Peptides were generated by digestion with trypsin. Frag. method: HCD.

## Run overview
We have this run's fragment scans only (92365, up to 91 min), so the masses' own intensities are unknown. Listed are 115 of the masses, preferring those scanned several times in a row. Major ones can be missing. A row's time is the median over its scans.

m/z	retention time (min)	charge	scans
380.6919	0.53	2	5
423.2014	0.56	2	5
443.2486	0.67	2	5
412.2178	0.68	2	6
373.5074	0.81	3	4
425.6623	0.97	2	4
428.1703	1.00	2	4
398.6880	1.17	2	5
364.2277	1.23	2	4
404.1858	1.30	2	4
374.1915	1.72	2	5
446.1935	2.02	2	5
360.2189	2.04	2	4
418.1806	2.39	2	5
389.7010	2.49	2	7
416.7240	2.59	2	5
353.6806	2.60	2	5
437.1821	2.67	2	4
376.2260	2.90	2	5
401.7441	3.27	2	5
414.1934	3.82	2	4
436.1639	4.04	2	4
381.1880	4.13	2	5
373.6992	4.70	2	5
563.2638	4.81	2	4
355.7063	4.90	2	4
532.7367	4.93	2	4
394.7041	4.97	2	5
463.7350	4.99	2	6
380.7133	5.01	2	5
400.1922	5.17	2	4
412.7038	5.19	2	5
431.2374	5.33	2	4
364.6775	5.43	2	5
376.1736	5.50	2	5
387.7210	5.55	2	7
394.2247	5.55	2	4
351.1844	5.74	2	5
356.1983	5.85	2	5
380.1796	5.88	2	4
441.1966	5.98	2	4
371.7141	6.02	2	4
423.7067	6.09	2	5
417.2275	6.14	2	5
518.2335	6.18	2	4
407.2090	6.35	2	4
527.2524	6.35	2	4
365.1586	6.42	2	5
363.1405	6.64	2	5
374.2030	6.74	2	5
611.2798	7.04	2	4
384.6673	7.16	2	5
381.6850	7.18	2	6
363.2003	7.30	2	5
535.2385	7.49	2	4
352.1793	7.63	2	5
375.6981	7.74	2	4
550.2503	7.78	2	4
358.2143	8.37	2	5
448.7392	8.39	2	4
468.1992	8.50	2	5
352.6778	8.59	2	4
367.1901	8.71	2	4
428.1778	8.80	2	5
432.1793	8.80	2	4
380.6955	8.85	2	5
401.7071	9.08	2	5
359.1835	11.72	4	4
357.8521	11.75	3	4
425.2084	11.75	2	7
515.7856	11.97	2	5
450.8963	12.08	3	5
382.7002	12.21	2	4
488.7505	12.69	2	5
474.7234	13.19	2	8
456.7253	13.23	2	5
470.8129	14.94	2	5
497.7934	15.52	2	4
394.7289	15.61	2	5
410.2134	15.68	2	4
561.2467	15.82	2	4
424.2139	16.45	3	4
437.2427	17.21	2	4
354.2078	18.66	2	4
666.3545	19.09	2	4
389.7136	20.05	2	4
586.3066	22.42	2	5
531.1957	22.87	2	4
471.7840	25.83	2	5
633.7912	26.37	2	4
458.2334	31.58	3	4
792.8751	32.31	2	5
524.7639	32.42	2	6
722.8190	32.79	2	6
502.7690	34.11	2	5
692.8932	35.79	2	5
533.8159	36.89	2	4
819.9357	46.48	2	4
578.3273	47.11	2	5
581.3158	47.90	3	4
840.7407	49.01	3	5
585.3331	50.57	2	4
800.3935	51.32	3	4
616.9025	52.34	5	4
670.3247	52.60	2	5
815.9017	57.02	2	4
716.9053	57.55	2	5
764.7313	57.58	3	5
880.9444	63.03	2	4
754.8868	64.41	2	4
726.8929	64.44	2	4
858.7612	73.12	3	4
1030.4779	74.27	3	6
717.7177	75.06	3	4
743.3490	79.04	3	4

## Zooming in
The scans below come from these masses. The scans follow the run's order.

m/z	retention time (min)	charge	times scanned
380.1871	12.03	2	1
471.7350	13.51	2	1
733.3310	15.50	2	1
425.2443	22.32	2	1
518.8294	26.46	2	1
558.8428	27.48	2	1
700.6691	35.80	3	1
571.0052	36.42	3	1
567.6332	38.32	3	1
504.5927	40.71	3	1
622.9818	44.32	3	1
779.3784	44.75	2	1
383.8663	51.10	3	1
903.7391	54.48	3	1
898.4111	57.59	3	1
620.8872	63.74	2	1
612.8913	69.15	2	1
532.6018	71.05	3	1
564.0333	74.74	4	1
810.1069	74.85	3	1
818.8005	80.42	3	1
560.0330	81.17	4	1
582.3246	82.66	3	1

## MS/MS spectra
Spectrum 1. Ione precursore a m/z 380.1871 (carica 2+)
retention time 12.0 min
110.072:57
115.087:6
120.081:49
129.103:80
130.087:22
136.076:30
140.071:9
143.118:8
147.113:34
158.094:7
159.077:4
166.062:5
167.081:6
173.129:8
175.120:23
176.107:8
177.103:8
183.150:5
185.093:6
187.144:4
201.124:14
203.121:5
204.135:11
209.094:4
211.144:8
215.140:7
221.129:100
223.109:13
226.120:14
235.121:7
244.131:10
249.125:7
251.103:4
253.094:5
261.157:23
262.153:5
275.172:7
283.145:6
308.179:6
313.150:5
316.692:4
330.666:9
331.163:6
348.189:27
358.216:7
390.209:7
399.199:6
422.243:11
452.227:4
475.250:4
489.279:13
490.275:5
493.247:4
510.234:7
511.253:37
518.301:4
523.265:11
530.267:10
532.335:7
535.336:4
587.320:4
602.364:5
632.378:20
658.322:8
Peptide call: unassigned

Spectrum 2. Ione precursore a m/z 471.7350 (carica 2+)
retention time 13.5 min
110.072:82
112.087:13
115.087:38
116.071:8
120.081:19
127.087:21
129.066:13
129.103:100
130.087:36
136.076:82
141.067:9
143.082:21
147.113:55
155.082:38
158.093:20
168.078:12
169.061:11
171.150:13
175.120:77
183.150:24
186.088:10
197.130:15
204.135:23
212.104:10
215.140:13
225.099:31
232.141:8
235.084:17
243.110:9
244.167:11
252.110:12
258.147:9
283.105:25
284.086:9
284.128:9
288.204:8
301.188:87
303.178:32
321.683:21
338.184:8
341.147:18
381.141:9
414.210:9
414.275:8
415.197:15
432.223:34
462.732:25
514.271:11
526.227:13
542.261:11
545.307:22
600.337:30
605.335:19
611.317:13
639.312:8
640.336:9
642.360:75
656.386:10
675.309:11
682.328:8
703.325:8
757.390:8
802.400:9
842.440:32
Peptide call: QGDPIEQR - confident, 99%
What each peak is:
110.072:82 unknown
112.087:13 immonium R-NH3
115.087:38 unknown
116.071:8 unknown
120.081:19 unknown
127.087:21 unknown
129.066:13 unknown
129.103:100 unknown
130.087:36 unknown
136.076:82 unknown
141.067:9 unknown
143.082:21 unknown
147.113:55 unknown
155.082:38 unknown
158.093:20 a2
168.078:12 b2-H2O
169.061:11 b2-NH3
171.150:13 unknown
175.120:77 y1
183.150:24 unknown
186.088:10 b2
197.130:15 unknown
204.135:23 unknown
212.104:10 unknown
215.140:13 unknown
225.099:31 unknown
232.141:8 unknown
235.084:17 unknown
243.110:9 unknown
244.167:11 unknown
252.110:12 unknown
258.147:9 unknown
283.105:25 b3-H2O
284.086:9 b3-NH3
284.128:9 unknown
288.204:8 unknown
301.188:87 unknown
303.178:32 y2
321.683:21 y5 2+
338.184:8 unknown
341.147:18 unknown
381.141:9 b4-NH3
414.210:9 y3-H2O
414.275:8 unknown
415.197:15 y3-NH3
432.223:34 y3
462.732:25 prec-H2O 2+
514.271:11 unknown
526.227:13 unknown
542.261:11 unknown
545.307:22 y4
600.337:30 unknown
605.335:19 unknown
611.317:13 unknown
639.312:8 unknown
640.336:9 unknown
642.360:75 y5
656.386:10 unknown
675.309:11 unknown
682.328:8 unknown
703.325:8 unknown
757.390:8 y6
802.400:9 unknown
842.440:32 unknown

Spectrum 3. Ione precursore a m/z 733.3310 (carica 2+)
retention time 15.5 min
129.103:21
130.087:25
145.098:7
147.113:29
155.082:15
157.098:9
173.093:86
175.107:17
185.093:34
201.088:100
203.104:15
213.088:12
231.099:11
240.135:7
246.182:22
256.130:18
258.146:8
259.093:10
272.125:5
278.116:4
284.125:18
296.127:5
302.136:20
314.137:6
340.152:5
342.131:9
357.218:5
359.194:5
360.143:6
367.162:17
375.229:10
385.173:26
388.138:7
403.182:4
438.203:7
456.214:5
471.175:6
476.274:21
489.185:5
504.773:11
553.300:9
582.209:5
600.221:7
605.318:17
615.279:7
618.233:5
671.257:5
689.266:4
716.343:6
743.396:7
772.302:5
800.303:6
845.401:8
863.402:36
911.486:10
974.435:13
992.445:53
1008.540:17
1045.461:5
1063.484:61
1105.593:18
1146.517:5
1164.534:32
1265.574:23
Peptide call: AETTAEEEETEVK - confident, 99%
What each peak is:
129.103:21 y1-H2O
130.087:25 y1-NH3
145.098:7 unknown
147.113:29 y1
155.082:15 unknown
157.098:9 unknown
173.093:86 a2
175.107:17 internal-TT-CO
185.093:34 internal-TT-H2O
201.088:100 b2
203.104:15 internal-TT
213.088:12 internal-ET-H2O
231.099:11 internal-ET
240.135:7 unknown
246.182:22 y2
256.130:18 unknown
258.146:8 unknown
259.093:10 internal-EE
272.125:5 unknown
278.116:4 unknown
284.125:18 b3-H2O
296.127:5 unknown
302.136:20 b3
314.137:6 unknown
340.152:5 unknown
342.131:9 internal-EET-H2O
357.218:5 y3-H2O
359.194:5 unknown
360.143:6 internal-EET
367.162:17 unknown
375.229:10 y3
385.173:26 b4-H2O
388.138:7 internal-EEE
403.182:4 b4
438.203:7 unknown
456.214:5 b5-H2O
471.175:6 unknown
476.274:21 y4
489.185:5 internal-EEET
504.773:11 unknown
553.300:9 unknown
582.209:5 unknown
600.221:7 unknown
605.318:17 y5
615.279:7 unknown
618.233:5 unknown
671.257:5 unknown
689.266:4 unknown
716.343:6 y6-H2O
743.396:7 unknown
772.302:5 unknown
800.303:6 unknown
845.401:8 y7-H2O
863.402:36 y7
911.486:10 unknown
974.435:13 y8-H2O
992.445:53 y8
1008.540:17 unknown
1045.461:5 unknown
1063.484:61 y9
1105.593:18 unknown
1146.517:5 y10-H2O
1164.534:32 y10
1265.574:23 y11
Likely co-fragmented peptide: KETPPPAPAAVEEK (2+), giving b2 258.146, b3 359.194, b5 553.300, y7 743.396, y9 911.486, y10 1008.540, y11 1105.593

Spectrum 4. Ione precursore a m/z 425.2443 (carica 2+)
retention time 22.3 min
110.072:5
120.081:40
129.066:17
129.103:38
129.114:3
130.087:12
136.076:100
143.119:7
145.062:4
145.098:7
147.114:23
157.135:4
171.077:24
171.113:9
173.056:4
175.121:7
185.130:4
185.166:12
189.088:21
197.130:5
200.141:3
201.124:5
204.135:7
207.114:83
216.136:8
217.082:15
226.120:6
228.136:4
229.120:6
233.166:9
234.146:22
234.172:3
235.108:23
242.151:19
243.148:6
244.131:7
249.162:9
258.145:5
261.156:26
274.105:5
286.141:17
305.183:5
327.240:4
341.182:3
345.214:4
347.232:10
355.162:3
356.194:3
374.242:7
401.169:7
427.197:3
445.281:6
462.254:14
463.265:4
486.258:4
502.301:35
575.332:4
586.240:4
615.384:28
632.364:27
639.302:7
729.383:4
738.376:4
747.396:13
Peptide call: AYIGALNK - confident, 99%
What each peak is:
110.072:5 unknown
120.081:40 unknown
129.066:17 internal-GA
129.103:38 y1-H2O
129.114:3 unknown
130.087:12 y1-NH3
136.076:100 immonium Y
143.119:7 internal-IG-CO
145.062:4 unknown
145.098:7 unknown
147.114:23 y1
157.135:4 internal-AL-CO
171.077:24 unknown
171.113:9 internal-IG
173.056:4 unknown
175.121:7 unknown
185.130:4 internal-AL
185.166:12 unknown
189.088:21 unknown
197.130:5 unknown
200.141:3 internal-LN-CO
201.124:5 unknown
204.135:7 unknown
207.114:83 a2
216.136:8 unknown
217.082:15 unknown
226.120:6 unknown
228.136:4 internal-LN
229.120:6 unknown
233.166:9 unknown
234.146:22 unknown
234.172:3 unknown
235.108:23 b2
242.151:19 internal-IGA
243.148:6 y2-H2O
244.131:7 y2-NH3
249.162:9 unknown
258.145:5 unknown
261.156:26 y2
274.105:5 unknown
286.141:17 unknown
305.183:5 unknown
327.240:4 unknown
341.182:3 unknown
345.214:4 unknown
347.232:10 unknown
355.162:3 unknown
356.194:3 internal-GALN
374.242:7 y3
401.169:7 unknown
427.197:3 unknown
445.281:6 y4
462.254:14 unknown
463.265:4 unknown
486.258:4 unknown
502.301:35 y5
575.332:4 unknown
586.240:4 unknown
615.384:28 y6
632.364:27 unknown
639.302:7 unknown
729.383:4 unknown
738.376:4 unknown
747.396:13 unknown
Likely co-fragmented peptide: TDGIDLSK (2+), giving b2 217.082, y2 234.146, b3 274.105, y3 347.232, y6 632.364, y7 747.396

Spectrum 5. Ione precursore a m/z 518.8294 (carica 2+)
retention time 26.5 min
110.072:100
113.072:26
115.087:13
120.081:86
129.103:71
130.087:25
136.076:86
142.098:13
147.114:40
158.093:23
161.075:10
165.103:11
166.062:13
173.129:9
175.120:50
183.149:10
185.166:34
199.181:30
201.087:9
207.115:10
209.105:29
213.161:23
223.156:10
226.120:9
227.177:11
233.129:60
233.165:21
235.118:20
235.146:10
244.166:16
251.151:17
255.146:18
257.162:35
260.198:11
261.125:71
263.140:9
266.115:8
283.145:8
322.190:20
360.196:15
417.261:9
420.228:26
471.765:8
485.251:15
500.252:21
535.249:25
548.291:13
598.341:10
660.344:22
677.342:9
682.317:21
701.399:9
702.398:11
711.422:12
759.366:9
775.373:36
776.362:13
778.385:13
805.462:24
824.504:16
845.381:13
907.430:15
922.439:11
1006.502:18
Peptide call: VLLLLHSNK - fairly confident, 85%
What each peak is:
110.072:100 immonium H
113.072:26 unknown
115.087:13 unknown
120.081:86 unknown
129.103:71 y1-H2O
130.087:25 y1-NH3
136.076:86 unknown
142.098:13 unknown
147.114:40 y1
158.093:23 unknown
161.075:10 unknown
165.103:11 unknown
166.062:13 unknown
173.129:9 unknown
175.120:50 unknown
183.149:10 unknown
185.166:34 a2
199.181:30 unknown
201.087:9 unknown
207.115:10 unknown
209.105:29 unknown
213.161:23 b2
223.156:10 unknown
226.120:9 unknown
227.177:11 unknown
233.129:60 unknown
233.165:21 unknown
235.118:20 unknown
235.146:10 unknown
244.166:16 unknown
251.151:17 unknown
255.146:18 unknown
257.162:35 unknown
260.198:11 unknown
261.125:71 unknown
263.140:9 unknown
266.115:8 unknown
283.145:8 unknown
322.190:20 unknown
360.196:15 unknown
417.261:9 unknown
420.228:26 unknown
471.765:8 unknown
485.251:15 y4
500.252:21 unknown
535.249:25 unknown
548.291:13 unknown
598.341:10 y5
660.344:22 unknown
677.342:9 unknown
682.317:21 unknown
701.399:9 unknown
702.398:11 unknown
711.422:12 y6
759.366:9 unknown
775.373:36 unknown
776.362:13 unknown
778.385:13 unknown
805.462:24 unknown
824.504:16 y7
845.381:13 unknown
907.430:15 unknown
922.439:11 unknown
1006.502:18 unknown

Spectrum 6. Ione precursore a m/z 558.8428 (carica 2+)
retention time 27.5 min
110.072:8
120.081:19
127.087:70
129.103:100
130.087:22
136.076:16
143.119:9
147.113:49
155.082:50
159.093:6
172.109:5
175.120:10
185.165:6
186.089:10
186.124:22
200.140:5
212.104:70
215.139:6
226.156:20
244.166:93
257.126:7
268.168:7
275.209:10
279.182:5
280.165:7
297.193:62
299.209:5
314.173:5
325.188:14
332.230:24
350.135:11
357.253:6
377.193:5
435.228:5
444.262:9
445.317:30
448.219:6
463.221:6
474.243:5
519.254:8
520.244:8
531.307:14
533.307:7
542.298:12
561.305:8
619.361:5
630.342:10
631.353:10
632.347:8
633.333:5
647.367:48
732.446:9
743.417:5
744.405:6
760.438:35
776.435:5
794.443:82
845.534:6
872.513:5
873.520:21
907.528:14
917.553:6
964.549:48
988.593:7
Peptide call: KAGGYGLIIPK - confident, 99%
What each peak is:
110.072:8 unknown
120.081:19 unknown
127.087:70 unknown
129.103:100 y1-H2O
130.087:22 y1-NH3
136.076:16 immonium Y
143.119:9 unknown
147.113:49 y1
155.082:50 unknown
159.093:6 unknown
172.109:5 unknown
175.120:10 unknown
185.165:6 unknown
186.089:10 internal-AGG
186.124:22 unknown
200.140:5 b2
212.104:70 unknown
215.139:6 unknown
226.156:20 y2-H2O
244.166:93 y2
257.126:7 unknown
268.168:7 unknown
275.209:10 unknown
279.182:5 unknown
280.165:7 unknown
297.193:62 unknown
299.209:5 unknown
314.173:5 unknown
325.188:14 unknown
332.230:24 unknown
350.135:11 unknown
357.253:6 y3
377.193:5 unknown
435.228:5 unknown
444.262:9 unknown
445.317:30 unknown
448.219:6 unknown
463.221:6 unknown
474.243:5 unknown
519.254:8 unknown
520.244:8 unknown
531.307:14 unknown
533.307:7 unknown
542.298:12 unknown
561.305:8 unknown
619.361:5 unknown
630.342:10 unknown
631.353:10 unknown
632.347:8 unknown
633.333:5 unknown
647.367:48 unknown
732.446:9 a8
743.417:5 b8-NH3
744.405:6 unknown
760.438:35 b8
776.435:5 unknown
794.443:82 unknown
845.534:6 unknown
872.513:5 unknown
873.520:21 b9
907.528:14 unknown
917.553:6 y9
964.549:48 unknown
988.593:7 y10
Likely co-fragmented peptide: GPGLFSDIGKK (2+), giving b2 155.082, b3 212.104, y2 275.209, b4 325.188, y3 332.230, y4 445.317, y7 794.443, y8 907.528, y9 964.549

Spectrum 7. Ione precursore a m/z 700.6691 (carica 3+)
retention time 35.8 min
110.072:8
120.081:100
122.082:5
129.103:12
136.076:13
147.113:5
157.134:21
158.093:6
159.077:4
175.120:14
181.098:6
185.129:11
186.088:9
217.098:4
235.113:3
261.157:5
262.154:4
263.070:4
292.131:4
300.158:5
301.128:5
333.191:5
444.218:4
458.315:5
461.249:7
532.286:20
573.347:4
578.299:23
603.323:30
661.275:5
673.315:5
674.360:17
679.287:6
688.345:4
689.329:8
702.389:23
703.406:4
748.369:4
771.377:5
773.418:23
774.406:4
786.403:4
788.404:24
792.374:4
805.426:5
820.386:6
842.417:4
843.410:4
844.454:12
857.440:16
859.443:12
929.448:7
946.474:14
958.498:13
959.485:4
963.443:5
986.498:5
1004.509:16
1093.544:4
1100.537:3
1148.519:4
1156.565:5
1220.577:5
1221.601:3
Peptide call: HYYNTLGGGANFVQPGYNK - confident, 99%
What each peak is:
110.072:8 immonium H
120.081:100 immonium F
122.082:5 unknown
129.103:12 y1-H2O
136.076:13 immonium Y
147.113:5 y1
157.134:21 unknown
158.093:6 unknown
159.077:4 unknown
175.120:14 unknown
181.098:6 unknown
185.129:11 unknown
186.088:9 internal-GGA
217.098:4 unknown
235.113:3 unknown
261.157:5 y2
262.154:4 unknown
263.070:4 unknown
292.131:4 unknown
300.158:5 unknown
301.128:5 b2
333.191:5 unknown
444.218:4 unknown
458.315:5 unknown
461.249:7 unknown
532.286:20 unknown
573.347:4 unknown
578.299:23 y5
603.323:30 unknown
661.275:5 b5-H2O
673.315:5 unknown
674.360:17 unknown
679.287:6 b5
688.345:4 unknown
689.329:8 y6-NH3
702.389:23 unknown
703.406:4 unknown
748.369:4 unknown
771.377:5 unknown
773.418:23 unknown
774.406:4 unknown
786.403:4 unknown
788.404:24 y7-NH3
792.374:4 b6
805.426:5 y7
820.386:6 unknown
842.417:4 unknown
843.410:4 unknown
844.454:12 unknown
857.440:16 unknown
859.443:12 unknown
929.448:7 unknown
946.474:14 unknown
958.498:13 unknown
959.485:4 unknown
963.443:5 b9
986.498:5 unknown
1004.509:16 unknown
1093.544:4 unknown
1100.537:3 unknown
1148.519:4 b11
1156.565:5 unknown
1220.577:5 unknown
1221.601:3 unknown
Likely co-fragmented peptide: ALAGTKDEAFFSANAAAQASR (3+), giving y1 175.120, b2 185.129, y2 262.154, y3 333.191, y4 461.249, y5 532.286, y6 603.323, y7 674.360, b8 786.403, b9 857.440, y9 859.443, y10 946.474, b10 1004.509, y11 1093.544

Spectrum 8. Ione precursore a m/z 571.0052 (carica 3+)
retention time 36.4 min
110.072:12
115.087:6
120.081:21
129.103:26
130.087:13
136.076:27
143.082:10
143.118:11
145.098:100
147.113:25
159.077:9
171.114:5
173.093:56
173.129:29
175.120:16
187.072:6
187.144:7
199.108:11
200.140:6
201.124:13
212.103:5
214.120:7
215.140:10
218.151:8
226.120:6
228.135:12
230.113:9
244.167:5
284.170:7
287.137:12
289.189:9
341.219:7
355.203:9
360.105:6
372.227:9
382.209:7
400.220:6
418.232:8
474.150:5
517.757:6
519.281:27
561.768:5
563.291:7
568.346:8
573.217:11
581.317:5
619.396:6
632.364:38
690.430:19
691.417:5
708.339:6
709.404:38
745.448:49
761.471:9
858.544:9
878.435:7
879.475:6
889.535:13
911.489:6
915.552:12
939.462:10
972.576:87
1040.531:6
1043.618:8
Peptide call: VHGVLLAAAGIPQSLHK - fairly confident, 90%
What each peak is:
110.072:12 immonium H
115.087:6 unknown
120.081:21 unknown
129.103:26 y1-H2O
130.087:13 y1-NH3
136.076:27 unknown
143.082:10 unknown
143.118:11 unknown
145.098:100 unknown
147.113:25 y1
159.077:9 unknown
171.114:5 unknown
173.093:56 unknown
173.129:29 unknown
175.120:16 unknown
187.072:6 unknown
187.144:7 unknown
199.108:11 unknown
200.140:6 unknown
201.124:13 unknown
212.103:5 unknown
214.120:7 unknown
215.140:10 unknown
218.151:8 unknown
226.120:6 unknown
228.135:12 unknown
230.113:9 unknown
244.167:5 unknown
284.170:7 y2
287.137:12 unknown
289.189:9 unknown
341.219:7 unknown
355.203:9 y6 2+
360.105:6 unknown
372.227:9 b8-H2O 2+
382.209:7 unknown
400.220:6 unknown
418.232:8 unknown
474.150:5 unknown
517.757:6 unknown
519.281:27 unknown
561.768:5 unknown
563.291:7 unknown
568.346:8 unknown
573.217:11 unknown
581.317:5 unknown
619.396:6 b6
632.364:38 unknown
690.430:19 b7
691.417:5 unknown
708.339:6 unknown
709.404:38 y6
745.448:49 unknown
761.471:9 b8
858.544:9 unknown
878.435:7 unknown
879.475:6 unknown
889.535:13 b10
911.489:6 unknown
915.552:12 unknown
939.462:10 unknown
972.576:87 unknown
1040.531:6 unknown
1043.618:8 unknown

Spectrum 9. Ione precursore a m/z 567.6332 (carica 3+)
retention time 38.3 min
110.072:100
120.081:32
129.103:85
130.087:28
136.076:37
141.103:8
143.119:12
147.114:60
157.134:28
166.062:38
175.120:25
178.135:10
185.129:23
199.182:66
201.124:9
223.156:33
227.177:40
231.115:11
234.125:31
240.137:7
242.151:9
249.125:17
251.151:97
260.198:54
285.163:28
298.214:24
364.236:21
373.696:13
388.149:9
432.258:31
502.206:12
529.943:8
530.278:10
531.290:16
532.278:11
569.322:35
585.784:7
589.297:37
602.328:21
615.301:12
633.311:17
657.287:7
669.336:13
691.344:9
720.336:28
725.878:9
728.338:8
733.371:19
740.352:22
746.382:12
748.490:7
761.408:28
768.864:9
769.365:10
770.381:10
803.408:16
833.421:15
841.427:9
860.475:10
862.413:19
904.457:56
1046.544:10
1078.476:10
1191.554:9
Peptide call: LHLAGYDAVKEEDLK - confident, 99%
What each peak is:
110.072:100 immonium H
120.081:32 unknown
129.103:85 y1-H2O
130.087:28 y1-NH3
136.076:37 immonium Y
141.103:8 unknown
143.119:12 unknown
147.114:60 y1
157.134:28 unknown
166.062:38 unknown
175.120:25 unknown
178.135:10 unknown
185.129:23 unknown
199.182:66 unknown
201.124:9 unknown
223.156:33 a2
227.177:40 unknown
231.115:11 unknown
234.125:31 unknown
240.137:7 unknown
242.151:9 internal-LAG
249.125:17 unknown
251.151:97 b2
260.198:54 y2
285.163:28 unknown
298.214:24 unknown
364.236:21 b3
373.696:13 unknown
388.149:9 unknown
432.258:31 unknown
502.206:12 unknown
529.943:8 y14 3+
530.278:10 y14 3+ isotope
531.290:16 unknown
532.278:11 unknown
569.322:35 unknown
585.784:7 unknown
589.297:37 unknown
602.328:21 unknown
615.301:12 y5-H2O
633.311:17 y5
657.287:7 unknown
669.336:13 y12 2+
691.344:9 unknown
720.336:28 unknown
725.878:9 y13 2+
728.338:8 unknown
733.371:19 unknown
740.352:22 unknown
746.382:12 unknown
748.490:7 unknown
761.408:28 y6
768.864:9 unknown
769.365:10 unknown
770.381:10 b7
803.408:16 unknown
833.421:15 unknown
841.427:9 b8
860.475:10 y7
862.413:19 unknown
904.457:56 unknown
1046.544:10 y9
1078.476:10 unknown
1191.554:9 unknown

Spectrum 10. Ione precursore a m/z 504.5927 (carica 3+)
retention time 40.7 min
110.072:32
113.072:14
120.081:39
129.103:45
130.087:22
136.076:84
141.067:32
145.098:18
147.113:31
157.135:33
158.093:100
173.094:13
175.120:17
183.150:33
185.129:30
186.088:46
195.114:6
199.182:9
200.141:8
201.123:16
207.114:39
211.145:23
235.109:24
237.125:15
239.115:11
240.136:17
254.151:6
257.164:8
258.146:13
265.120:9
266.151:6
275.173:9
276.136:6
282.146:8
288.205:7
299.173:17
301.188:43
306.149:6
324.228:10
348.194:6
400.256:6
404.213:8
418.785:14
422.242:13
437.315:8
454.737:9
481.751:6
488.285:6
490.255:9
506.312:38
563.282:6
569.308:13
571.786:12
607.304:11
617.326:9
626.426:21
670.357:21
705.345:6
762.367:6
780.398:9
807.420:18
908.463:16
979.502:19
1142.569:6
Peptide call: NALAYATHTFFQK - confident, 99%
What each peak is:
110.072:32 immonium H
113.072:14 unknown
120.081:39 immonium F
129.103:45 y1-H2O
130.087:22 y1-NH3
136.076:84 immonium Y
141.067:32 unknown
145.098:18 internal-AT-CO
147.113:31 y1
157.135:33 internal-AL-CO
158.093:100 a2
173.094:13 internal-AT
175.120:17 unknown
183.150:33 unknown
185.129:30 internal-AL
186.088:46 b2
195.114:6 unknown
199.182:9 unknown
200.141:8 unknown
201.123:16 unknown
207.114:39 internal-AY-CO
211.145:23 unknown
235.109:24 internal-AY
237.125:15 unknown
239.115:11 internal-TH
240.136:17 unknown
254.151:6 unknown
257.164:8 y2-H2O
258.146:13 y2-NH3
265.120:9 unknown
266.151:6 unknown
275.173:9 y2
276.136:6 internal-FQ
282.146:8 b3-NH3
288.205:7 unknown
299.173:17 b3
301.188:43 unknown
306.149:6 internal-AYA
324.228:10 unknown
348.194:6 internal-LAY
400.256:6 unknown
404.213:8 y6 2+
418.785:14 unknown
422.242:13 y3
437.315:8 unknown
454.737:9 y7 2+
481.751:6 unknown
488.285:6 unknown
490.255:9 y8 2+
506.312:38 unknown
563.282:6 unknown
569.308:13 y4
571.786:12 y9 2+
607.304:11 y10 2+
617.326:9 unknown
626.426:21 unknown
670.357:21 y5
705.345:6 unknown
762.367:6 unknown
780.398:9 unknown
807.420:18 y6
908.463:16 y7
979.502:19 y8
1142.569:6 y9

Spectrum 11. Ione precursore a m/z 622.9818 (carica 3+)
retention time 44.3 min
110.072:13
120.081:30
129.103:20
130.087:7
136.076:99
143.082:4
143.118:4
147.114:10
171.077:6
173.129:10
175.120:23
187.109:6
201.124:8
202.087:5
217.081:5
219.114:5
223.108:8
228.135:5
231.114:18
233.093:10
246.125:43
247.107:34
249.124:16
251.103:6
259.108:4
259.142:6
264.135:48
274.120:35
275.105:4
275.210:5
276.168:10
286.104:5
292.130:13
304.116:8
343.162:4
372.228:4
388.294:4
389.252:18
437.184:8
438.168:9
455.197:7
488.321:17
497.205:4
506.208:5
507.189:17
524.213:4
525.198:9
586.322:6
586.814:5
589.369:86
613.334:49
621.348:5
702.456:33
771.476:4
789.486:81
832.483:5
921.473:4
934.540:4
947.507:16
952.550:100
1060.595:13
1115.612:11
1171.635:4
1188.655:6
Peptide call: EFSTDVQIDEESVLKK - fairly confident, 90%
What each peak is:
110.072:13 unknown
120.081:30 immonium F
129.103:20 y1-H2O
130.087:7 y1-NH3
136.076:99 unknown
143.082:4 unknown
143.118:4 unknown
147.114:10 y1
171.077:6 unknown
173.129:10 unknown
175.120:23 unknown
187.109:6 unknown
201.124:8 unknown
202.087:5 unknown
217.081:5 unknown
219.114:5 unknown
223.108:8 unknown
228.135:5 unknown
231.114:18 unknown
233.093:10 unknown
246.125:43 unknown
247.107:34 unknown
249.124:16 a2
251.103:6 unknown
259.108:4 b2-H2O
259.142:6 unknown
264.135:48 unknown
274.120:35 unknown
275.105:4 unknown
275.210:5 y2
276.168:10 unknown
286.104:5 unknown
292.130:13 unknown
304.116:8 unknown
343.162:4 unknown
372.228:4 unknown
388.294:4 y3
389.252:18 unknown
437.184:8 unknown
438.168:9 unknown
455.197:7 unknown
488.321:17 unknown
497.205:4 unknown
506.208:5 unknown
507.189:17 unknown
524.213:4 unknown
525.198:9 unknown
586.322:6 y10-NH3 2+
586.814:5 unknown
589.369:86 unknown
613.334:49 unknown
621.348:5 unknown
702.456:33 unknown
771.476:4 unknown
789.486:81 unknown
832.483:5 y7
921.473:4 unknown
934.540:4 unknown
947.507:16 y8
952.550:100 unknown
1060.595:13 y9
1115.612:11 unknown
1171.635:4 y10-NH3
1188.655:6 y10
Likely co-fragmented peptide: QYYSITVLTR (2+), giving y1 175.120, y2 276.168, b2 292.130, y3 389.252, b3 455.197, y4 488.321, y5 589.369, y6 702.456, y7 789.486, y8 952.550, y9 1115.612

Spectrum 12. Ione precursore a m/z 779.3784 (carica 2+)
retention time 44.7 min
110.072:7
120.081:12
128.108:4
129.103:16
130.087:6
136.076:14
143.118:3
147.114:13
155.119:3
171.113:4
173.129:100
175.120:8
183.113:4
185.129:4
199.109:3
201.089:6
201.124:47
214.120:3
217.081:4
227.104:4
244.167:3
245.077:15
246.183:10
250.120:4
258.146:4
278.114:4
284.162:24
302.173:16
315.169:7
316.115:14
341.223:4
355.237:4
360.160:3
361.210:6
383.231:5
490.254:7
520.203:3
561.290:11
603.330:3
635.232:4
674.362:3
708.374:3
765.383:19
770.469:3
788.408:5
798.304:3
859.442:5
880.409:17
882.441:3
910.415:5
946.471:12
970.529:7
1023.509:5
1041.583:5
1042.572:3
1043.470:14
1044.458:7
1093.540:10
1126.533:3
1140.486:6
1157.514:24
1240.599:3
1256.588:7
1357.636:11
Peptide call: TVTVNYDGFAEDVK - confident, 99%
What each peak is:
110.072:7 unknown
120.081:12 immonium F
128.108:4 unknown
129.103:16 y1-H2O
130.087:6 y1-NH3
136.076:14 immonium Y
143.118:3 unknown
147.114:13 y1
155.119:3 unknown
171.113:4 unknown
173.129:100 a2
175.120:8 unknown
183.113:4 b2-H2O
185.129:4 unknown
199.109:3 unknown
201.089:6 internal-AE
201.124:47 b2
214.120:3 internal-VN
217.081:4 internal-ED-CO
227.104:4 unknown
244.167:3 unknown
245.077:15 internal-ED
246.183:10 y2
250.120:4 internal-NY-CO
258.146:4 unknown
278.114:4 internal-NY
284.162:24 b3-H2O
302.173:16 b3
315.169:7 internal-TVN
316.115:14 internal-AED
341.223:4 unknown
355.237:4 unknown
360.160:3 unknown
361.210:6 y3
383.231:5 b4-H2O
490.254:7 y4
520.203:3 unknown
561.290:11 y5
603.330:3 unknown
635.232:4 unknown
674.362:3 unknown
708.374:3 unknown
765.383:19 y7
770.469:3 unknown
788.408:5 unknown
798.304:3 unknown
859.442:5 unknown
880.409:17 y8
882.441:3 unknown
910.415:5 unknown
946.471:12 unknown
970.529:7 unknown
1023.509:5 unknown
1041.583:5 unknown
1042.572:3 unknown
1043.470:14 y9
1044.458:7 unknown
1093.540:10 unknown
1126.533:3 unknown
1140.486:6 y10-NH3
1157.514:24 y10
1240.599:3 unknown
1256.588:7 y11
1357.636:11 y12

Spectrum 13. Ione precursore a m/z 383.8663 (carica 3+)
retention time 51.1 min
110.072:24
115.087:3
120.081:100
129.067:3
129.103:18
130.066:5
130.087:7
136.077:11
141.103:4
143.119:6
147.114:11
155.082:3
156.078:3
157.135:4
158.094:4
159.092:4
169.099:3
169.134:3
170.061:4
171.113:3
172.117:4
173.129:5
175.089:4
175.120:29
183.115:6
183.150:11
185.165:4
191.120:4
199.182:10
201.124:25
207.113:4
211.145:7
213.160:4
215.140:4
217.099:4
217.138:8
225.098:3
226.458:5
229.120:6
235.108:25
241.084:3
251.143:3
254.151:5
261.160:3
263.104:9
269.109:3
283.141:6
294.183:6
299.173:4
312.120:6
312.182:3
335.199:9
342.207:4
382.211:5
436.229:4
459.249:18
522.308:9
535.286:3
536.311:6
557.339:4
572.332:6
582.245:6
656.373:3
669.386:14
Peptide call: FDFAPIFHR - confident, 99%
What each peak is:
110.072:24 immonium H
115.087:3 unknown
120.081:100 immonium F
129.067:3 unknown
129.103:18 unknown
130.066:5 unknown
130.087:7 unknown
136.077:11 unknown
141.103:4 internal-AP-CO
143.119:6 unknown
147.114:11 unknown
155.082:3 unknown
156.078:3 unknown
157.135:4 unknown
158.094:4 y1-NH3
159.092:4 unknown
169.099:3 internal-AP
169.134:3 unknown
170.061:4 unknown
171.113:3 unknown
172.117:4 unknown
173.129:5 unknown
175.089:4 unknown
175.120:29 y1
183.115:6 unknown
183.150:11 internal-PI-CO
185.165:4 unknown
191.120:4 unknown
199.182:10 unknown
201.124:25 unknown
207.113:4 unknown
211.145:7 internal-PI
213.160:4 unknown
215.140:4 unknown
217.099:4 unknown
217.138:8 unknown
225.098:3 unknown
226.458:5 unknown
229.120:6 unknown
235.108:25 a2
241.084:3 unknown
251.143:3 unknown
254.151:5 unknown
261.160:3 internal-IF
263.104:9 b2
269.109:3 unknown
283.141:6 unknown
294.183:6 unknown
299.173:4 unknown
312.120:6 unknown
312.182:3 y2
335.199:9 y5 2+
342.207:4 unknown
382.211:5 unknown
436.229:4 unknown
459.249:18 y3
522.308:9 unknown
535.286:3 unknown
536.311:6 unknown
557.339:4 unknown
572.332:6 y4
582.245:6 unknown
656.373:3 unknown
669.386:14 y5

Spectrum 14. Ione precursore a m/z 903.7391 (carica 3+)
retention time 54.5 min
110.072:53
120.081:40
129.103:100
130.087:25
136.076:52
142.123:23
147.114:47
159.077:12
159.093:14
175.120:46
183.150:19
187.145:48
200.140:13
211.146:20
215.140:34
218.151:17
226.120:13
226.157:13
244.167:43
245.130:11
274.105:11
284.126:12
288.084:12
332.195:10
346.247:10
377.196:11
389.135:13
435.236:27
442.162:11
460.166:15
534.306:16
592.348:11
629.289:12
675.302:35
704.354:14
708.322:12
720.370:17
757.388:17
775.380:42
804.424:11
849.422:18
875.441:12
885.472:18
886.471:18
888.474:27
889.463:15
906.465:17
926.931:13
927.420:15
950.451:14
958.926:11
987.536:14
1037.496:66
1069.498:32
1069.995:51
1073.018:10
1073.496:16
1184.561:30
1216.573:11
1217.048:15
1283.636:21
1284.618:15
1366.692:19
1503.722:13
Peptide call: LTGDNAPGETWHM(ox)VFSTEGEVPYR - fairly confident, 90%
What each peak is:
110.072:53 immonium H
120.081:40 immonium F
129.103:100 unknown
130.087:25 unknown
136.076:52 immonium Y
142.123:23 unknown
147.114:47 unknown
159.077:12 internal-TG
159.093:14 immonium W
175.120:46 y1
183.150:19 unknown
187.145:48 a2
200.140:13 unknown
211.146:20 unknown
215.140:34 b2
218.151:17 unknown
226.120:13 internal-APG
226.157:13 unknown
244.167:43 a3
245.130:11 unknown
274.105:11 internal-TGD
284.126:12 internal-PGE
288.084:12 unknown
332.195:10 unknown
346.247:10 unknown
377.196:11 unknown
389.135:13 unknown
435.236:27 y3
442.162:11 unknown
460.166:15 unknown
534.306:16 y4
592.348:11 unknown
629.289:12 unknown
675.302:35 unknown
704.354:14 unknown
708.322:12 unknown
720.370:17 y6
757.388:17 unknown
775.380:42 unknown
804.424:11 unknown
849.422:18 y7
875.441:12 unknown
885.472:18 unknown
886.471:18 unknown
888.474:27 unknown
889.463:15 unknown
906.465:17 unknown
926.931:13 unknown
927.420:15 unknown
950.451:14 y8
958.926:11 unknown
987.536:14 unknown
1037.496:66 y9
1069.498:32 y18 2+
1069.995:51 y18 2+ isotope
1073.018:10 unknown
1073.496:16 unknown
1184.561:30 y10
1216.573:11 unknown
1217.048:15 unknown
1283.636:21 y11
1284.618:15 unknown
1366.692:19 unknown
1503.722:13 y13-CH4SO

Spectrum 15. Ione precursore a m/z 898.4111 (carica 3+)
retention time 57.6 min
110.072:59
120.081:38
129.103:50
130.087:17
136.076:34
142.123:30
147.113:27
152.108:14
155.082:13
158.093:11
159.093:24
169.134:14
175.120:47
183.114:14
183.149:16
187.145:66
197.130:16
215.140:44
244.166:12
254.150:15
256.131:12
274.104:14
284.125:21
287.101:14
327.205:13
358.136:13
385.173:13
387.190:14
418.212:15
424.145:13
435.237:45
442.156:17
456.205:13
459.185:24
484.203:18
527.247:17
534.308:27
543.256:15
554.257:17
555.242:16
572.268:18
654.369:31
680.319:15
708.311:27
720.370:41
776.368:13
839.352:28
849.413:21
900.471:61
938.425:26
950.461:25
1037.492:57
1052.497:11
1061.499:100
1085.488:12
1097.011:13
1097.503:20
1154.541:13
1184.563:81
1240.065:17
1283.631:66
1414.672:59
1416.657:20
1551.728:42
Relative to scan 14, the neutral mass is about 15.98 Da lighter. Recurring here: that scan's y3, y4, y6, y7, y8, y9, y10 and y11. Moved by the same mass, divided by the ion's charge: scan 14's y18 2+ to 1061.499.
Peptide call: LTGDNAPGETWHMVFSTEGEVPYR - confident, 99%
What each peak is:
110.072:59 immonium H
120.081:38 immonium F
129.103:50 unknown
130.087:17 unknown
136.076:34 immonium Y
142.123:30 unknown
147.113:27 unknown
152.108:14 unknown
155.082:13 internal-PG
158.093:11 y1-NH3
159.093:24 immonium W
169.134:14 unknown
175.120:47 y1
183.114:14 unknown
183.149:16 unknown
187.145:66 a2
197.130:16 b2-H2O
215.140:44 b2
244.166:12 a3
254.150:15 b3-H2O
256.131:12 unknown
274.104:14 internal-TGD
284.125:21 internal-PGE
287.101:14 internal-GDN
327.205:13 unknown
358.136:13 internal-GDNA
385.173:13 internal-PGET
387.190:14 b4
418.212:15 y3-NH3
424.145:13 unknown
435.237:45 y3
442.156:17 unknown
456.205:13 unknown
459.185:24 unknown
484.203:18 b5-NH3
527.247:17 unknown
534.308:27 y4
543.256:15 unknown
554.257:17 b6-H2O
555.242:16 b6-NH3
572.268:18 b6
654.369:31 unknown
680.319:15 unknown
708.311:27 internal-PGETWH
720.370:41 y6
776.368:13 y13 2+
839.352:28 unknown
849.413:21 y7
900.471:61 unknown
938.425:26 b10-H2O
950.461:25 y8
1037.492:57 y9
1052.497:11 unknown
1061.499:100 y18 2+
1085.488:12 unknown
1097.011:13 y19 2+
1097.503:20 y19 2+ isotope
1154.541:13 unknown
1184.563:81 y10
1240.065:17 y22 2+
1283.631:66 y11
1414.672:59 y12
1416.657:20 unknown
1551.728:42 y13

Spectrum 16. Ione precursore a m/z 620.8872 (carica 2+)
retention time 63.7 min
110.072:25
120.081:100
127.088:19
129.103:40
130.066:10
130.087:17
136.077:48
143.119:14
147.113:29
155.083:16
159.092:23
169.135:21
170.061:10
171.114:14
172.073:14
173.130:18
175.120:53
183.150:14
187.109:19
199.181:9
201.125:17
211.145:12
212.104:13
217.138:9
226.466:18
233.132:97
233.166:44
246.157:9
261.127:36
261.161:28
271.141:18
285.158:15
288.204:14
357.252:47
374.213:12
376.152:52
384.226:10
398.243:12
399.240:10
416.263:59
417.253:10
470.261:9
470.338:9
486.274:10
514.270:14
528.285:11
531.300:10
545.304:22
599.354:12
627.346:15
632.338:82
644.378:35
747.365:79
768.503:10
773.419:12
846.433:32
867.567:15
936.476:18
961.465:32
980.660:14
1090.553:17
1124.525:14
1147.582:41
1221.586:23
Peptide call: M(ox)IIVANLLPLK - confident, 99%
What each peak is:
110.072:25 unknown
120.081:100 unknown
127.088:19 unknown
129.103:40 y1-H2O
130.066:10 unknown
130.087:17 y1-NH3
136.077:48 unknown
143.119:14 unknown
147.113:29 y1
155.083:16 unknown
159.092:23 unknown
169.135:21 unknown
170.061:10 unknown
171.114:14 unknown
172.073:14 unknown
173.130:18 unknown
175.120:53 unknown
183.150:14 unknown
187.109:19 unknown
199.181:9 unknown
201.125:17 unknown
211.145:12 unknown
212.104:13 unknown
217.138:9 unknown
226.466:18 unknown
233.132:97 a2
233.166:44 unknown
246.157:9 unknown
261.127:36 b2
261.161:28 unknown
271.141:18 unknown
285.158:15 unknown
288.204:14 unknown
357.252:47 y3
374.213:12 b3
376.152:52 unknown
384.226:10 unknown
398.243:12 unknown
399.240:10 unknown
416.263:59 unknown
417.253:10 unknown
470.261:9 unknown
470.338:9 y4
486.274:10 unknown
514.270:14 unknown
528.285:11 unknown
531.300:10 unknown
545.304:22 unknown
599.354:12 unknown
627.346:15 unknown
632.338:82 unknown
644.378:35 unknown
747.365:79 unknown
768.503:10 y7
773.419:12 unknown
846.433:32 unknown
867.567:15 y8
936.476:18 unknown
961.465:32 unknown
980.660:14 y9
1090.553:17 unknown
1124.525:14 unknown
1147.582:41 unknown
1221.586:23 unknown

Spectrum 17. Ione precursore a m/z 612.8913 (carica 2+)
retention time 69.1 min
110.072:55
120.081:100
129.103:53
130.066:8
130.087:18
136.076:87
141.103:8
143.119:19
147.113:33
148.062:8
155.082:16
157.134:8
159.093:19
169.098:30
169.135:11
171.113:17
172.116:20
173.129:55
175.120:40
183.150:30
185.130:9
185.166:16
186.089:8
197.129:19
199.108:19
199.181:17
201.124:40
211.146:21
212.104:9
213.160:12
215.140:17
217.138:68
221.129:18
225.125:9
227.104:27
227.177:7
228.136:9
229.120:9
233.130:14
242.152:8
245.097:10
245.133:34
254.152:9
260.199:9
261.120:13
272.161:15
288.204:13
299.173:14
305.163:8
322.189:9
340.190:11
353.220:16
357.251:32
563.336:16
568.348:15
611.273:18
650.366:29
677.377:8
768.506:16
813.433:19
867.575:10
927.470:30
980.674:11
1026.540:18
Relative to scan 16, the neutral mass is about 15.99 Da lighter. The peaks in common include that scan's y1, y3, y7 and y8. Shifted by that mass: that scan's b2 to 245.133.
Peptide call: MIIVANLLPLK - confident, 99%
What each peak is:
110.072:55 unknown
120.081:100 unknown
129.103:53 y1-H2O
130.066:8 unknown
130.087:18 y1-NH3
136.076:87 unknown
141.103:8 unknown
143.119:19 unknown
147.113:33 y1
148.062:8 unknown
155.082:16 unknown
157.134:8 unknown
159.093:19 unknown
169.098:30 unknown
169.135:11 unknown
171.113:17 unknown
172.116:20 unknown
173.129:55 unknown
175.120:40 unknown
183.150:30 unknown
185.130:9 unknown
185.166:16 unknown
186.089:8 unknown
197.129:19 unknown
199.108:19 unknown
199.181:17 unknown
201.124:40 unknown
211.146:21 unknown
212.104:9 unknown
213.160:12 unknown
215.140:17 unknown
217.138:68 a2
221.129:18 unknown
225.125:9 unknown
227.104:27 unknown
227.177:7 unknown
228.136:9 unknown
229.120:9 unknown
233.130:14 unknown
242.152:8 unknown
245.097:10 unknown
245.133:34 b2
254.152:9 unknown
260.199:9 y2
261.120:13 unknown
272.161:15 unknown
288.204:13 unknown
299.173:14 unknown
305.163:8 unknown
322.189:9 unknown
340.190:11 unknown
353.220:16 unknown
357.251:32 y3
563.336:16 unknown
568.348:15 unknown
611.273:18 unknown
650.366:29 unknown
677.377:8 unknown
768.506:16 y7
813.433:19 unknown
867.575:10 y8
927.470:30 unknown
980.674:11 unknown
1026.540:18 unknown

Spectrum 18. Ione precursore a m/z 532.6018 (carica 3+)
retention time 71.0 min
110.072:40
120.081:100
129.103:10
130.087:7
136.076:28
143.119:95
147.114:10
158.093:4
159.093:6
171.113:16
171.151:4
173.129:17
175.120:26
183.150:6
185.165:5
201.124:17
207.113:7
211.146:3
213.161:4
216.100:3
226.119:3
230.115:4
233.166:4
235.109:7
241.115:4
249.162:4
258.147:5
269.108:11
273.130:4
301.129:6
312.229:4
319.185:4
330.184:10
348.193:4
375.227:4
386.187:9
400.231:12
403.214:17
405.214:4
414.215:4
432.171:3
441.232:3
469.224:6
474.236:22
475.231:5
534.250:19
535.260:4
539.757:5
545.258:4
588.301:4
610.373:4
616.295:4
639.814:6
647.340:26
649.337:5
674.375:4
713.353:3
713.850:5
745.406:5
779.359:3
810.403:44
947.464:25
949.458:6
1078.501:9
Peptide call: GLFSLMHYLMPMR - confident, 99%
What each peak is:
110.072:40 immonium H
120.081:100 immonium F
129.103:10 unknown
130.087:7 unknown
136.076:28 immonium Y
143.119:95 a2
147.114:10 unknown
158.093:4 y1-NH3
159.093:6 unknown
171.113:16 b2
171.151:4 unknown
173.129:17 internal-SL-CO
175.120:26 y1
183.150:6 unknown
185.165:5 unknown
201.124:17 internal-SL
207.113:7 internal-FS-CO
211.146:3 unknown
213.161:4 unknown
216.100:3 unknown
226.119:3 unknown
230.115:4 unknown
233.166:4 unknown
235.109:7 internal-FS
241.115:4 internal-MH-CO
249.162:4 unknown
258.147:5 unknown
269.108:11 internal-MH
273.130:4 unknown
301.129:6 internal-HY
312.229:4 unknown
319.185:4 unknown
330.184:10 internal-LFS-H2O
348.193:4 internal-LFS
375.227:4 unknown
386.187:9 y3-NH3
400.231:12 unknown
403.214:17 y3
405.214:4 b4
414.215:4 internal-HYL
432.171:3 internal-MHY
441.232:3 unknown
469.224:6 internal-SLMH
474.236:22 y7 2+
475.231:5 b8 2+
534.250:19 y4
535.260:4 unknown
539.757:5 y8 2+
545.258:4 internal-LMHY
588.301:4 b10-H2O 2+
610.373:4 unknown
616.295:4 unknown
639.814:6 y10 2+
647.340:26 y5
649.337:5 b6
674.375:4 unknown
713.353:3 y11 2+
713.850:5 y11 2+ isotope
745.406:5 unknown
779.359:3 unknown
810.403:44 y6
947.464:25 y7
949.458:6 b8
1078.501:9 y8

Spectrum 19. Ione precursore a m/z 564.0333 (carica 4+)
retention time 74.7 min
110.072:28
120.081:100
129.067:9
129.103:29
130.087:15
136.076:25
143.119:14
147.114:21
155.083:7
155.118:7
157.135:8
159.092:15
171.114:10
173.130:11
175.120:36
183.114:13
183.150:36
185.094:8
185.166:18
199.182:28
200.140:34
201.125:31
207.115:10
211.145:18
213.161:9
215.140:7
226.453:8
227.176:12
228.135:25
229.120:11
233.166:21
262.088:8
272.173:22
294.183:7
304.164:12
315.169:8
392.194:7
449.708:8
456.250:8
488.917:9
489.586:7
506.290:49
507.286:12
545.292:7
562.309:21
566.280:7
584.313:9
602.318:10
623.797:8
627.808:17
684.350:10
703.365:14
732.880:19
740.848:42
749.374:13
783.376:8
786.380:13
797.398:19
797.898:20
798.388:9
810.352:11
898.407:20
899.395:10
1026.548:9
Peptide call: NLEQVVNM(ox)VLNSFQDPHPR - fairly confident, 90%
What each peak is:
110.072:28 immonium H
120.081:100 immonium F
129.067:9 unknown
129.103:29 unknown
130.087:15 unknown
136.076:25 unknown
143.119:14 unknown
147.114:21 unknown
155.083:7 unknown
155.118:7 unknown
157.135:8 unknown
159.092:15 unknown
171.114:10 unknown
173.130:11 unknown
175.120:36 y1
183.114:13 unknown
183.150:36 unknown
185.094:8 unknown
185.166:18 unknown
199.182:28 unknown
200.140:34 a2
201.125:31 unknown
207.115:10 unknown
211.145:18 unknown
213.161:9 unknown
215.140:7 unknown
226.453:8 unknown
227.176:12 unknown
228.135:25 b2
229.120:11 unknown
233.166:21 unknown
262.088:8 unknown
272.173:22 y2
294.183:7 unknown
304.164:12 unknown
315.169:8 internal-LNS
392.194:7 unknown
449.708:8 unknown
456.250:8 internal-EQVV
488.917:9 unknown
489.586:7 unknown
506.290:49 y4
507.286:12 unknown
545.292:7 unknown
562.309:21 unknown
566.280:7 unknown
584.313:9 b5
602.318:10 unknown
623.797:8 unknown
627.808:17 unknown
684.350:10 unknown
703.365:14 unknown
732.880:19 unknown
740.848:42 unknown
749.374:13 y6
783.376:8 unknown
786.380:13 unknown
797.398:19 unknown
797.898:20 unknown
798.388:9 unknown
810.352:11 unknown
898.407:20 unknown
899.395:10 unknown
1026.548:9 unknown

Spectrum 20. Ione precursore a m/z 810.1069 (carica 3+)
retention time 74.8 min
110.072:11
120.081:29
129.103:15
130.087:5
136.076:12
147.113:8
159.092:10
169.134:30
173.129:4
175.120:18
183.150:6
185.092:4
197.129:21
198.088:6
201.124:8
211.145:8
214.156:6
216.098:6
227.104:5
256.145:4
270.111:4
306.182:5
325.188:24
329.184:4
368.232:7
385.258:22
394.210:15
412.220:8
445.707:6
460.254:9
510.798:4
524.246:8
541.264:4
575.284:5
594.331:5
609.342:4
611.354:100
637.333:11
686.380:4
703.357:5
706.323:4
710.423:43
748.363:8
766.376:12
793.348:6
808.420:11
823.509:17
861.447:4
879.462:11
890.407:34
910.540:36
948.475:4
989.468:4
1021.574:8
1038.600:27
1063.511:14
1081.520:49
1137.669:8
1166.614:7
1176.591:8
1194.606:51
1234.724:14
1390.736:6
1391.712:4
Peptide call: ESGLHLELSDIPVQSLVPEPLR - confident, 99%
What each peak is:
110.072:11 immonium H
120.081:29 unknown
129.103:15 unknown
130.087:5 unknown
136.076:12 unknown
147.113:8 unknown
159.092:10 unknown
169.134:30 internal-PV-CO
173.129:4 internal-LS-CO
175.120:18 y1
183.150:6 internal-IP-CO
185.092:4 unknown
197.129:21 internal-PV
198.088:6 internal-QS-H2O
201.124:8 internal-LS
211.145:8 internal-IP
214.156:6 unknown
216.098:6 internal-QS
227.104:5 internal-PE
256.145:4 unknown
270.111:4 unknown
306.182:5 y5 2+
325.188:24 internal-PVQ
329.184:4 internal-QSL
368.232:7 y3-NH3
385.258:22 y3
394.210:15 unknown
412.220:8 internal-PVQS
445.707:6 unknown
460.254:9 unknown
510.798:4 y9-H2O 2+
524.246:8 b5
541.264:4 b10 2+
575.284:5 unknown
594.331:5 y5-NH3
609.342:4 a6
611.354:100 y5
637.333:11 b6
686.380:4 unknown
703.357:5 unknown
706.323:4 unknown
710.423:43 y6
748.363:8 b7-H2O
766.376:12 b7
793.348:6 unknown
808.420:11 unknown
823.509:17 y7
861.447:4 b8-H2O
879.462:11 b8
890.407:34 unknown
910.540:36 y8
948.475:4 b9-H2O
989.468:4 unknown
1021.574:8 y18 2+
1038.600:27 y9
1063.511:14 b10-H2O
1081.520:49 b10
1137.669:8 y10
1166.614:7 a11
1176.591:8 b11-H2O
1194.606:51 b11
1234.724:14 y11
1390.736:6 b13
1391.712:4 unknown

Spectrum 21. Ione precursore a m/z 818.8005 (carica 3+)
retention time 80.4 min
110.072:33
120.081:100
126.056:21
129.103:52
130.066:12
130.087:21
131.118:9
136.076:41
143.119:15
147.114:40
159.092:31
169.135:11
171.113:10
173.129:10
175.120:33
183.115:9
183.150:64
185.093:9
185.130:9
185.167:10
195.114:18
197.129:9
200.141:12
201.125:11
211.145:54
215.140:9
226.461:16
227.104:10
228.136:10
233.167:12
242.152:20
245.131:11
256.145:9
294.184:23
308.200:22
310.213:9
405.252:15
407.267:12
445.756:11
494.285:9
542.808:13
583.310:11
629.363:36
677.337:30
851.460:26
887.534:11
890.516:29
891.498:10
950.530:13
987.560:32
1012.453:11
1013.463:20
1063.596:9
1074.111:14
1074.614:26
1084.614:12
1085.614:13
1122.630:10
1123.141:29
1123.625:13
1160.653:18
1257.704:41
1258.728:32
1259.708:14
Peptide call: LPPPPLPEKLDPPIVTLDDLFK - confident, 98%
What each peak is:
110.072:33 unknown
120.081:100 immonium F
126.056:21 unknown
129.103:52 y1-H2O
130.066:12 unknown
130.087:21 y1-NH3
131.118:9 unknown
136.076:41 unknown
143.119:15 unknown
147.114:40 y1
159.092:31 unknown
169.135:11 unknown
171.113:10 unknown
173.129:10 unknown
175.120:33 unknown
183.115:9 unknown
183.150:64 a2
185.093:9 unknown
185.130:9 unknown
185.167:10 unknown
195.114:18 unknown
197.129:9 unknown
200.141:12 unknown
201.125:11 unknown
211.145:54 b2
215.140:9 unknown
226.461:16 unknown
227.104:10 unknown
228.136:10 unknown
233.167:12 unknown
242.152:20 unknown
245.131:11 unknown
256.145:9 unknown
294.184:23 y2
308.200:22 b3
310.213:9 internal-PIV
405.252:15 b4
407.267:12 y3
445.756:11 unknown
494.285:9 unknown
542.808:13 unknown
583.310:11 internal-PEKLD
629.363:36 y11 2+
677.337:30 unknown
851.460:26 y7
887.534:11 unknown
890.516:29 unknown
891.498:10 unknown
950.530:13 y8
987.560:32 unknown
1012.453:11 unknown
1013.463:20 unknown
1063.596:9 y9
1074.111:14 y19 2+
1074.614:26 y19 2+ isotope
1084.614:12 unknown
1085.614:13 unknown
1122.630:10 y20 2+
1123.141:29 unknown
1123.625:13 unknown
1160.653:18 y10
1257.704:41 y11
1258.728:32 unknown
1259.708:14 unknown

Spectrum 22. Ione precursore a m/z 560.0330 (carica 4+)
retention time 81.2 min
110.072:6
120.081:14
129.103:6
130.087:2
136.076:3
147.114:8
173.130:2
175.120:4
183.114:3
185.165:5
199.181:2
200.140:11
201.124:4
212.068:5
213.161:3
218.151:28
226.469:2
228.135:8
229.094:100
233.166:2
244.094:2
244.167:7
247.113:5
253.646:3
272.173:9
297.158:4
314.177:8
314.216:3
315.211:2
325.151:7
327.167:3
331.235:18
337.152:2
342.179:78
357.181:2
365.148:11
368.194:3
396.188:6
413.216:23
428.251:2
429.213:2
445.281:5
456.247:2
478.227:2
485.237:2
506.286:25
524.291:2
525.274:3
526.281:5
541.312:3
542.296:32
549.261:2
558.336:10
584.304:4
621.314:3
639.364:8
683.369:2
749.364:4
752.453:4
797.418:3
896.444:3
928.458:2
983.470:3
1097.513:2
Compared with scan 19, this peptide measures about 16.00 Da lighter. Shared peaks include scan 19's b2, b5, y1, y2, y4 and y6.
Peptide call: NLEQVVNMVLNSFQDPHPR - confident, 99%
What each peak is:
110.072:6 immonium H
120.081:14 immonium F
129.103:6 unknown
130.087:2 unknown
136.076:3 unknown
147.114:8 unknown
173.130:2 unknown
175.120:4 y1
183.114:3 unknown
185.165:5 unknown
199.181:2 unknown
200.140:11 a2
201.124:4 unknown
212.068:5 unknown
213.161:3 unknown
218.151:28 unknown
226.469:2 unknown
228.135:8 b2
229.094:100 unknown
233.166:2 unknown
244.094:2 unknown
244.167:7 unknown
247.113:5 unknown
253.646:3 y4 2+
272.173:9 y2
297.158:4 unknown
314.177:8 unknown
314.216:3 unknown
315.211:2 unknown
325.151:7 unknown
327.167:3 unknown
331.235:18 unknown
337.152:2 unknown
342.179:78 unknown
357.181:2 b3
365.148:11 unknown
368.194:3 unknown
396.188:6 unknown
413.216:23 unknown
428.251:2 unknown
429.213:2 unknown
445.281:5 unknown
456.247:2 internal-EQVV
478.227:2 unknown
485.237:2 b4
506.286:25 y4
524.291:2 unknown
525.274:3 unknown
526.281:5 unknown
541.312:3 unknown
542.296:32 unknown
549.261:2 y9 2+
558.336:10 unknown
584.304:4 b5
621.314:3 y5
639.364:8 unknown
683.369:2 b6
749.364:4 y6
752.453:4 unknown
797.418:3 b7
896.444:3 y7
928.458:2 b8
983.470:3 y8
1097.513:2 y9

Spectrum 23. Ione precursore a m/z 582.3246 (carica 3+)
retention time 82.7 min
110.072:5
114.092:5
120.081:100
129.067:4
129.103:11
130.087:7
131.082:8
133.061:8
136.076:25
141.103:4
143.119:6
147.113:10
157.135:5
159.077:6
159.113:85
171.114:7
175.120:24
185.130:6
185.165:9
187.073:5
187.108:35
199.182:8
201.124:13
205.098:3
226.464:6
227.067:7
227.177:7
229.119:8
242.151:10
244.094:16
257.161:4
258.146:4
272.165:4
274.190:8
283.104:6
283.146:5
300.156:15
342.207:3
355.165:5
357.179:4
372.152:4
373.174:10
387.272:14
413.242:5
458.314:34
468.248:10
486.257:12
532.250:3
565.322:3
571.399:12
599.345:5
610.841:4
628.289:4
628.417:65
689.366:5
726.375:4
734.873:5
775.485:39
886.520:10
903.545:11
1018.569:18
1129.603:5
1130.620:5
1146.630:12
Peptide call: SVADLLQDQFGLALVR - confident, 99%
What each peak is:
110.072:5 unknown
114.092:5 unknown
120.081:100 immonium F
129.067:4 unknown
129.103:11 unknown
130.087:7 unknown
131.082:8 unknown
133.061:8 unknown
136.076:25 unknown
141.103:4 unknown
143.119:6 internal-VA-CO
147.113:10 unknown
157.135:5 internal-LA-CO
159.077:6 internal-AD-CO
159.113:85 a2
171.114:7 internal-VA
175.120:24 y1
185.130:6 internal-LA
185.165:9 unknown
187.073:5 internal-AD
187.108:35 b2
199.182:8 internal-LL-CO
201.124:13 internal-DL-CO
205.098:3 internal-FG
226.464:6 unknown
227.067:7 unknown
227.177:7 internal-LL
229.119:8 internal-DL
242.151:10 internal-LQ
244.094:16 internal-QD
257.161:4 y2-NH3
258.146:4 b3
272.165:4 unknown
274.190:8 y2
283.104:6 unknown
283.146:5 unknown
300.156:15 internal-ADL
342.207:3 internal-DLL
355.165:5 b4-H2O
357.179:4 internal-LQD
372.152:4 internal-QDQ
373.174:10 b4
387.272:14 y3
413.242:5 internal-ADLL
458.314:34 y4
468.248:10 b5-H2O
486.257:12 b5
532.250:3 unknown
565.322:3 unknown
571.399:12 y5
599.345:5 b6
610.841:4 unknown
628.289:4 unknown
628.417:65 y6
689.366:5 unknown
726.375:4 unknown
734.873:5 unknown
775.485:39 y7
886.520:10 y8-NH3
903.545:11 y8
1018.569:18 y9
1129.603:5 y10-NH3
1130.620:5 unknown
1146.630:12 y10

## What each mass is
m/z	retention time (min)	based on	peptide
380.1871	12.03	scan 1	unknown
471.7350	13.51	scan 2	QGDPIEQR
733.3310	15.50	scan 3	AETTAEEEETEVK
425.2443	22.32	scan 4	AYIGALNK
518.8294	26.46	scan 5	VLLLLHSNK
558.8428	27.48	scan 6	KAGGYGLIIPK
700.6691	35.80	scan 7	HYYNTLGGGANFVQPGYNK
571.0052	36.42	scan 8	VHGVLLAAAGIPQSLHK
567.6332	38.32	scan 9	LHLAGYDAVKEEDLK
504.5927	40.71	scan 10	NALAYATHTFFQK
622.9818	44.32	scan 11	EFSTDVQIDEESVLKK
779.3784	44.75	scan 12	TVTVNYDGFAEDVK
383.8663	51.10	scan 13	FDFAPIFHR
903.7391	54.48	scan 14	LTGDNAPGETWHM(ox)VFSTEGEVPYR
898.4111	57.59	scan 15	LTGDNAPGETWHMVFSTEGEVPYR
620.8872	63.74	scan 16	M(ox)IIVANLLPLK
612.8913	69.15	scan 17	MIIVANLLPLK
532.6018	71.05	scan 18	GLFSLMHYLMPMR
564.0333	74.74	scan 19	NLEQVVNM(ox)VLNSFQDPHPR
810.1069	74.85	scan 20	ESGLHLELSDIPVQSLVPEPLR
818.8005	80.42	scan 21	LPPPPLPEKLDPPIVTLDDLFK
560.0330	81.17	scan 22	NLEQVVNMVLNSFQDPHPR
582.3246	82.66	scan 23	SVADLLQDQFGLALVR